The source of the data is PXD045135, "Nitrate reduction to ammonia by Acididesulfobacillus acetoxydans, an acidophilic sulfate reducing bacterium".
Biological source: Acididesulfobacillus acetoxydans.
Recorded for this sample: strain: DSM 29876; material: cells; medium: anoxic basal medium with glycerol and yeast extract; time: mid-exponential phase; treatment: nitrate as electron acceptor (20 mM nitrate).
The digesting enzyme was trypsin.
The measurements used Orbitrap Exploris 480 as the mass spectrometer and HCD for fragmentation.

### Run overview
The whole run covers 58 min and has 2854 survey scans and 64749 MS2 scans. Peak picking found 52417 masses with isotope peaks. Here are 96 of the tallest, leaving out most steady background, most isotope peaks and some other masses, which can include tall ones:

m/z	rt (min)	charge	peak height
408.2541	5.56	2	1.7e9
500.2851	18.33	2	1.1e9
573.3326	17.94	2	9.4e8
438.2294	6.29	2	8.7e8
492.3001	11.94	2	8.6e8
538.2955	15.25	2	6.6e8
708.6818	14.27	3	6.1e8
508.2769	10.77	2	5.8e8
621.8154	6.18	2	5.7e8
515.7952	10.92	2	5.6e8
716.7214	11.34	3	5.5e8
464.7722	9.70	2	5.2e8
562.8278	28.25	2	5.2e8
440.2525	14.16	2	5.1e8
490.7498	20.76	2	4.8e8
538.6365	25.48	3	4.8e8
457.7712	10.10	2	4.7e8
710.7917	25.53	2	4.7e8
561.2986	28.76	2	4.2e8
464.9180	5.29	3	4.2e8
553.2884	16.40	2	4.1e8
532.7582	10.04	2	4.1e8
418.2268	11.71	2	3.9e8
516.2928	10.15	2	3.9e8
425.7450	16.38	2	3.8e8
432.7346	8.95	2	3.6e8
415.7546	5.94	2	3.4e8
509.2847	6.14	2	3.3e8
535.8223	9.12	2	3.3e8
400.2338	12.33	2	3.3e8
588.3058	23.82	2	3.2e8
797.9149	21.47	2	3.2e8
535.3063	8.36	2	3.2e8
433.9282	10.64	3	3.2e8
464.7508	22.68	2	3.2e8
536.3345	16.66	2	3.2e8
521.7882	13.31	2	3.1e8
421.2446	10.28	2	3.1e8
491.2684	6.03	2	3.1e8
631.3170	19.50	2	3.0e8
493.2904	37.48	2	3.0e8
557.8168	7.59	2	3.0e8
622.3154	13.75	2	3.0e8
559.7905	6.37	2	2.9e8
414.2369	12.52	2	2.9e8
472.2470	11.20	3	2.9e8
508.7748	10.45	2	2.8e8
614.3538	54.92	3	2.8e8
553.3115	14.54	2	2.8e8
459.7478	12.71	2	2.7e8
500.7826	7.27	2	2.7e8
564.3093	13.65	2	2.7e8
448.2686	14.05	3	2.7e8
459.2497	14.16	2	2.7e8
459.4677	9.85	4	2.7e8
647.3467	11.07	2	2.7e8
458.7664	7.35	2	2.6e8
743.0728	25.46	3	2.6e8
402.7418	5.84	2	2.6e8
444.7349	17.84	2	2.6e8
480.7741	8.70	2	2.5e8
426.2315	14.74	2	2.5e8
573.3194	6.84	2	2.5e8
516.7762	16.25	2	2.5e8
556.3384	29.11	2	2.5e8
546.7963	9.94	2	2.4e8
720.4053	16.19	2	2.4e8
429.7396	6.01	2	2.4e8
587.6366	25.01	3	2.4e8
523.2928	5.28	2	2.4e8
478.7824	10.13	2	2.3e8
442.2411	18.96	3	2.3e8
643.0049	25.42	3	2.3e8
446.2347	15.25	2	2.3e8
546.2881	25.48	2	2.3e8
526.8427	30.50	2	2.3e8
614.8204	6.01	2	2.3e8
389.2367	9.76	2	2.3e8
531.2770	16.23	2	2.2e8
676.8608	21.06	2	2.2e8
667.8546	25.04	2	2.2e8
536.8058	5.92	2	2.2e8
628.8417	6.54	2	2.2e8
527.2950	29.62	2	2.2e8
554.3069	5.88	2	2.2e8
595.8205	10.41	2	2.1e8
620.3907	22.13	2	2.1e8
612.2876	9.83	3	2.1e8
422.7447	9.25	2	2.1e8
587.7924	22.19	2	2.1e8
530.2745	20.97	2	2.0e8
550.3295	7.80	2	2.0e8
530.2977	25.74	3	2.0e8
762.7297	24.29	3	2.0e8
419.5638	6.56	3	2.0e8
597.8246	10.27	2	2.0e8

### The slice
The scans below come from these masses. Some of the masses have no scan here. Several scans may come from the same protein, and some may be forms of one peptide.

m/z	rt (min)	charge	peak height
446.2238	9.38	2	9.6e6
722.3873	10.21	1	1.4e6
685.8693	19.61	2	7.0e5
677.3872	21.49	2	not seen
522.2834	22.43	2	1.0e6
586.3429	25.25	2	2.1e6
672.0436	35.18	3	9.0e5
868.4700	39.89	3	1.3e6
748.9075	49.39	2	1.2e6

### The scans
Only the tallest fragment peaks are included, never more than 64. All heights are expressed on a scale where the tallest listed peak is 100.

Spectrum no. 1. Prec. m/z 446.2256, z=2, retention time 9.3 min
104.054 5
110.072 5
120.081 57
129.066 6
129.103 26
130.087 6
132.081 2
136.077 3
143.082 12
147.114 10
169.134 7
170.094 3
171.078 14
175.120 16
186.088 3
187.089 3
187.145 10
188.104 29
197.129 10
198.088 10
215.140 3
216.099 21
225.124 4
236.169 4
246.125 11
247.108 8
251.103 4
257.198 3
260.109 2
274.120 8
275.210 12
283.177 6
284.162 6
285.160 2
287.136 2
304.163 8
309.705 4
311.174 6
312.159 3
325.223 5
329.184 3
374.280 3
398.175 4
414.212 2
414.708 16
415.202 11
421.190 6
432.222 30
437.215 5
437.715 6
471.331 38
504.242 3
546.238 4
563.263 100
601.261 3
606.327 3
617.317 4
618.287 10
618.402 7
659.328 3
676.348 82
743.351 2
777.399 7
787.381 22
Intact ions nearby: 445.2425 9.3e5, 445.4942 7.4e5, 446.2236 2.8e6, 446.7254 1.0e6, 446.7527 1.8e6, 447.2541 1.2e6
Shortlist: {"NTLMQER": 0.99}
Protein: Alpha,alpha-trehalose-phosphate synthase [UDP-forming] A (DEACI_1038, A0A8S0Y270)
Peaks accounted for:
175.120	y1
304.163	y2
432.222	y3
563.263	y4
676.348	y5
777.399	y6
216.099	b2
329.184	b3
287.136	y2-17
414.212	y3-18
546.238	y4-17
659.328	y5-17
198.088	b2-18
311.174	b3-18
312.159	b3-17
188.104	a2
437.215	parent-18(2+)
187.145	internal TL-28
197.129	internal TL-18
215.140	internal TL
260.109	internal MQ
104.054	imm. M
437.715	parent-18(2+) 13C

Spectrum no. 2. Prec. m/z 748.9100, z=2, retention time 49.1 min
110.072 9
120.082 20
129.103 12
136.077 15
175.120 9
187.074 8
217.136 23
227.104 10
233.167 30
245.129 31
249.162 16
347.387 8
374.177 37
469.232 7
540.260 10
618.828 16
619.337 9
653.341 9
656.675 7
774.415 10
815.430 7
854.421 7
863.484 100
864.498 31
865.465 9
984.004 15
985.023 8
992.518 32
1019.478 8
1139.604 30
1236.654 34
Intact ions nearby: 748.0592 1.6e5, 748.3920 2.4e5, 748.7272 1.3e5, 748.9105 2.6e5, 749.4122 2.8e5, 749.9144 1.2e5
Shortlist: {"FLPFEPLLAMYR": 0.99}
Protein: Alpha,alpha-trehalose-phosphate synthase [UDP-forming] A (DEACI_1038, A0A8S0Y270)
Peaks accounted for:
175.120	y1
469.232	y3
540.260	y4
653.341	y5
863.484	y7
992.518	y8
1139.604	y9
1236.654	y10
618.828	y10(2+)
233.167	a2
217.136	internal PF-28
227.104	internal EP
245.129	internal PF
120.082	imm. F
136.077	imm. Y

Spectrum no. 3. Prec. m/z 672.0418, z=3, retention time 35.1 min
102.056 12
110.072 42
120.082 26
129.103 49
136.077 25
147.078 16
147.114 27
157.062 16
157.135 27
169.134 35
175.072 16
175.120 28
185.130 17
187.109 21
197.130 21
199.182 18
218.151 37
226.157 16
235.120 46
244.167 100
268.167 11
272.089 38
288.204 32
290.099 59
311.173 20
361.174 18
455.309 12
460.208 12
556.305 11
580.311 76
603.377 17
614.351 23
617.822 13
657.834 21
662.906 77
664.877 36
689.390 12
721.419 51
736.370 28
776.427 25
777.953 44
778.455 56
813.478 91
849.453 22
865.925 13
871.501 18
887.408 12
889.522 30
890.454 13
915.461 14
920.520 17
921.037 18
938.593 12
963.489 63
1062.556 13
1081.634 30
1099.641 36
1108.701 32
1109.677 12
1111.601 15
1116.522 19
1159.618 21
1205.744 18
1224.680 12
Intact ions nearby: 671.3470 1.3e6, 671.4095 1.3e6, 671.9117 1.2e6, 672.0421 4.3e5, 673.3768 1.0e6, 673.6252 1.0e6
Shortlist: {"SSDVALITPLRDGMNLIAK": 0.99}
Protein: Alpha,alpha-trehalose-phosphate synthase [UDP-forming] A (DEACI_1038, A0A8S0Y270)
Peaks accounted for:
147.114	y1
218.151	y2
614.351	y11(2+)
664.877	y12(2+)
721.419	y13(2+)
777.953	y14(2+)
813.478	y15(2+)
920.520	y17(2+)
175.072	b2
290.099	b3
460.208	b5
129.103	y1-18
157.062	b2-18
272.089	b3-18
147.078	a2
778.455	y14(2+) 13C
Likely co-fragmented peptide: ALPVNLDFADIR/2 at m/z 672.38, with y1 175.120, b2 185.130, y2 288.204, y6 736.370, y7 849.453, y8 963.489, y10 1159.618

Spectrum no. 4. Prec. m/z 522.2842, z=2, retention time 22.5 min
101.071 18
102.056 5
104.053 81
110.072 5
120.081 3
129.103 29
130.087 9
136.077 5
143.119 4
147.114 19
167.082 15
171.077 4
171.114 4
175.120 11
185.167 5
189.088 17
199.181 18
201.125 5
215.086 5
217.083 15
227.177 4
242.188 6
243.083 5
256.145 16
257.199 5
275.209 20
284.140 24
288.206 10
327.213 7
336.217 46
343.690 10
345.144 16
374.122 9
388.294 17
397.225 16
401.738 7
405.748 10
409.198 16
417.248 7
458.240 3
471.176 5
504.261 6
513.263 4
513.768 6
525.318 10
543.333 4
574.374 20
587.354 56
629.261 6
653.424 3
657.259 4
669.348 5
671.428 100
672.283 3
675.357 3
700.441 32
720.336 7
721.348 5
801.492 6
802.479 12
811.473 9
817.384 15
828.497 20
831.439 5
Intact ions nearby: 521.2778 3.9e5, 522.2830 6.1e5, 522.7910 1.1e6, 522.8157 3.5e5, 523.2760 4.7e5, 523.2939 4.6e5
Shortlist: {"LLPTDWGNK": 0.90}
Protein: Alpha,alpha-trehalose-phosphate synthase [UDP-forming] A (DEACI_1038, A0A8S0Y270)
Peaks accounted for:
147.114	y1
504.261	y4
720.336	y6
817.384	y7
409.198	y7(2+)
227.177	b2
129.103	y1-18
130.087	y1-17
199.181	a2
513.768	parent-17(2+)
Likely co-fragmented peptide: SEQLGLELR/2 at m/z 522.79, with y1 175.120, b2 217.083, y2 288.206, b3 345.144, y3 417.248, y5 587.354, y6 700.441, y7 828.497

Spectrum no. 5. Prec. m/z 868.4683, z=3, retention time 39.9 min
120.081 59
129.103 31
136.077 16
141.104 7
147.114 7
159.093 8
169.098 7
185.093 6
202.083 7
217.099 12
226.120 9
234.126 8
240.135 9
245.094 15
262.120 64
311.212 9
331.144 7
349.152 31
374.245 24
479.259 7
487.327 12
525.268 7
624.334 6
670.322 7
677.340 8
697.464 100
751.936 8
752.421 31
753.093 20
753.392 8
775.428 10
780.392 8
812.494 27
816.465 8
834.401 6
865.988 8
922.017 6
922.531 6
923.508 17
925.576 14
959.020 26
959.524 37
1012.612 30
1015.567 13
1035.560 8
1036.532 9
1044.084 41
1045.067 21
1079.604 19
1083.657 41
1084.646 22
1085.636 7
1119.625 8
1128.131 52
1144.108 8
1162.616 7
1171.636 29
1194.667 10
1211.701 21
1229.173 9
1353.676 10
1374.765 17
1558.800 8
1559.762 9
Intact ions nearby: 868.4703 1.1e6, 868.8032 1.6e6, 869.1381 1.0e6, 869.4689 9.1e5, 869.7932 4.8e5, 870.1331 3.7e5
Shortlist: {"FNSPAGLADVEKYQASLDPILGGLK": 0.99}
Protein: Alpha,alpha-trehalose-phosphate synthase [UDP-forming] A (DEACI_1038, A0A8S0Y270)
Peaks accounted for:
147.114	y1
374.245	y4
487.327	y5
697.464	y7
812.494	y8
925.576	y9
1012.612	y10
1083.657	y11
1211.701	y12
1374.765	y13
751.936	y14(2+)
816.465	y15(2+)
865.988	y16(2+)
923.508	y17(2+)
959.020	y18(2+)
1015.567	y19(2+)
1044.084	y20(2+)
1079.604	y21(2+)
1128.131	y22(2+)
752.421	y22(3+)
1171.636	y23(2+)
262.120	b2
349.152	b3
1144.108	b22(2+)
129.103	y1-18
1194.667	y12-17
1035.560	y20-17(2+)
1119.625	y22-17(2+)
1162.616	y23-18(2+)
245.094	b2-17
331.144	b3-18
670.322	b7-17
234.126	a2
141.104	internal PA-28
169.098	internal PA
185.093	internal SP
202.083	internal NS
226.120	internal PAG
525.268	internal PAGLAD
120.081	imm. F
136.077	imm. Y
959.524	y18(2+) 13C

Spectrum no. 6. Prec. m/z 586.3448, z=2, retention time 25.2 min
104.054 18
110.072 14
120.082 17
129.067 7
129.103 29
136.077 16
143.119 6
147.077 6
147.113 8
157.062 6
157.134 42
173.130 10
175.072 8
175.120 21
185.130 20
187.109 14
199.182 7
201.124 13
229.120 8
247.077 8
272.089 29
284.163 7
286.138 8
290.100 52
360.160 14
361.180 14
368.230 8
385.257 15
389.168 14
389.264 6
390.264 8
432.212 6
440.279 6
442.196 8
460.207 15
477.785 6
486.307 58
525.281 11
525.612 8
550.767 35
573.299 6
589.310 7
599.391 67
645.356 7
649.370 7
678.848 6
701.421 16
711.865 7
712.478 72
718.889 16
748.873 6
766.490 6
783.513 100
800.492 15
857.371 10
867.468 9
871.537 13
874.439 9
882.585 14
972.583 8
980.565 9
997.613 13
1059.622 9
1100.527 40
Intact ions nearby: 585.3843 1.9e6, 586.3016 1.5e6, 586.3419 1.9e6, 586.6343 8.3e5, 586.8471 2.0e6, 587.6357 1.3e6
Against scan 3, the neutral mass is about 842.43 Da lighter. Shared peaks include scan 3's b2, b3 and b5.
Shortlist: {"SSDVALITPLR": 0.99}
Protein: Alpha,alpha-trehalose-phosphate synthase [UDP-forming] A (DEACI_1038, A0A8S0Y270)
Peaks accounted for:
175.120	y1
385.257	y3
486.307	y4
599.391	y5
712.478	y6
783.513	y7
882.585	y8
997.613	y9
175.072	b2
290.100	b3
389.168	b4
460.207	b5
573.299	b6
368.230	y3-17
766.490	y7-17
157.062	b2-18
272.089	b3-18
442.196	b5-18
147.077	a2
432.212	a5
157.134	internal AL-28
185.130	internal AL

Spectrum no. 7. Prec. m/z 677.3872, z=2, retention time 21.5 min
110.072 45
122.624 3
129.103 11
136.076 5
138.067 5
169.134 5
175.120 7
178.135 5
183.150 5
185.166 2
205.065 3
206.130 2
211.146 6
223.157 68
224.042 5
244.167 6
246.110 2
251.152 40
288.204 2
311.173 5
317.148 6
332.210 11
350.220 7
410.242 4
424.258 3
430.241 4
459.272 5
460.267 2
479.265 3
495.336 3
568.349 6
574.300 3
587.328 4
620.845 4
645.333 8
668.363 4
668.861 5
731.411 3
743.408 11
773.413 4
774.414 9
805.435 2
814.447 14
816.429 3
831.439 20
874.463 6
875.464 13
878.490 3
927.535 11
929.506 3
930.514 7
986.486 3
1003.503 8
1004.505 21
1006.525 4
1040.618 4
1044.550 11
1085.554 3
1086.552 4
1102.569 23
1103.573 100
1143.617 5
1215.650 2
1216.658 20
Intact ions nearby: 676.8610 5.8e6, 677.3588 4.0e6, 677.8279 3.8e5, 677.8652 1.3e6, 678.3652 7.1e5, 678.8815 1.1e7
Shortlist: {"LPVNVSVADGQVR": 0.90}
Protein: Alpha,alpha-trehalose-phosphate synthase [UDP-forming] A (DEACI_1038, A0A8S0Y270)
Peaks accounted for:
175.120	y1
459.272	y4
574.300	y5
645.333	y6
831.439	y8
930.514	y9
1044.550	y10
1143.617	y11
620.845	y12(2+)
211.146	b2
424.258	b4
183.150	a2
Likely co-fragmented peptide: HIVETWLNNAR/2 at m/z 676.86, with b2 251.152, b3 350.220, b4 479.265, y5 587.328, y6 773.413, y7 874.463, y8 1003.503, y9 1102.569

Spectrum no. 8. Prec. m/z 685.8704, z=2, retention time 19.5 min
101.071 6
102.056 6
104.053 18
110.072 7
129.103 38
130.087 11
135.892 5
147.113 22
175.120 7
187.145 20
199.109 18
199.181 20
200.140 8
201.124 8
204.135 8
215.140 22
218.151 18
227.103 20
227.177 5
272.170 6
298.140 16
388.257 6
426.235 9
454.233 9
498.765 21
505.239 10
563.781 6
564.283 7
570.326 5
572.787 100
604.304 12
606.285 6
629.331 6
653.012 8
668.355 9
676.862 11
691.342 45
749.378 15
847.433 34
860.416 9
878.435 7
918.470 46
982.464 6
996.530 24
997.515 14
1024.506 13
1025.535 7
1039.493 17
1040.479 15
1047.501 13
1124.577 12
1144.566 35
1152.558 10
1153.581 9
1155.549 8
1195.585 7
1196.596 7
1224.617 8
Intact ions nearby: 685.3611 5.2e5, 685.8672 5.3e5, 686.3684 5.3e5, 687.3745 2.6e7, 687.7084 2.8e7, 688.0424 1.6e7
Shortlist: {"LLPEAGVSVGESGR": 0.99}
Protein: Alpha,alpha-trehalose-phosphate synthase [UDP-forming] A (DEACI_1038, A0A8S0Y270)
Peaks accounted for:
175.120	y1
505.239	y5
604.304	y6
691.342	y7
847.433	y9
918.470	y10
1144.566	y12
572.787	y12(2+)
629.331	y13(2+)
227.177	b2
563.781	y12-18(2+)
199.181	a2
676.862	parent-18(2+)
199.109	internal PE-28
227.103	internal PE
298.140	internal PEA
454.233	internal PEAGV
102.056	imm. E
564.283	y12-18(2+) 13C

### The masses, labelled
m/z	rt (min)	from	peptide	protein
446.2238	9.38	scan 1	NTLMQER	Alpha,alpha-trehalose-phosphate synthase [UDP-forming] A (A0A8S0Y270)
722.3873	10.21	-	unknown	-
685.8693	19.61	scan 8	LLPEAGVSVGESGR	Alpha,alpha-trehalose-phosphate synthase [UDP-forming] A (A0A8S0Y270)
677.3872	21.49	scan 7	LPVNVSVADGQVR	Alpha,alpha-trehalose-phosphate synthase [UDP-forming] A (A0A8S0Y270)
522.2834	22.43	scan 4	LLPTDWGNK	Alpha,alpha-trehalose-phosphate synthase [UDP-forming] A (A0A8S0Y270)
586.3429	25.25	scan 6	SSDVALITPLR	Alpha,alpha-trehalose-phosphate synthase [UDP-forming] A (A0A8S0Y270)
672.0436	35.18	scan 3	SSDVALITPLRDGMNLIAK	Alpha,alpha-trehalose-phosphate synthase [UDP-forming] A (A0A8S0Y270)
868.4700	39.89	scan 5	FNSPAGLADVEKYQASLDPILGGLK	Alpha,alpha-trehalose-phosphate synthase [UDP-forming] A (A0A8S0Y270)
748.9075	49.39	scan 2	FLPFEPLLAMYR	Alpha,alpha-trehalose-phosphate synthase [UDP-forming] A (A0A8S0Y270)

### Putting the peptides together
- Scans 1, 2, 3, 4, 5, 6, 7 and 8: 8 peptides of Alpha,alpha-trehalose-phosphate synthase [UDP-forming] A (DEACI_1038, A0A8S0Y270). These scans cover residues 10-22, 182-190, 250-274, 357-387, 445-451 and 468-481 of its 765 residues.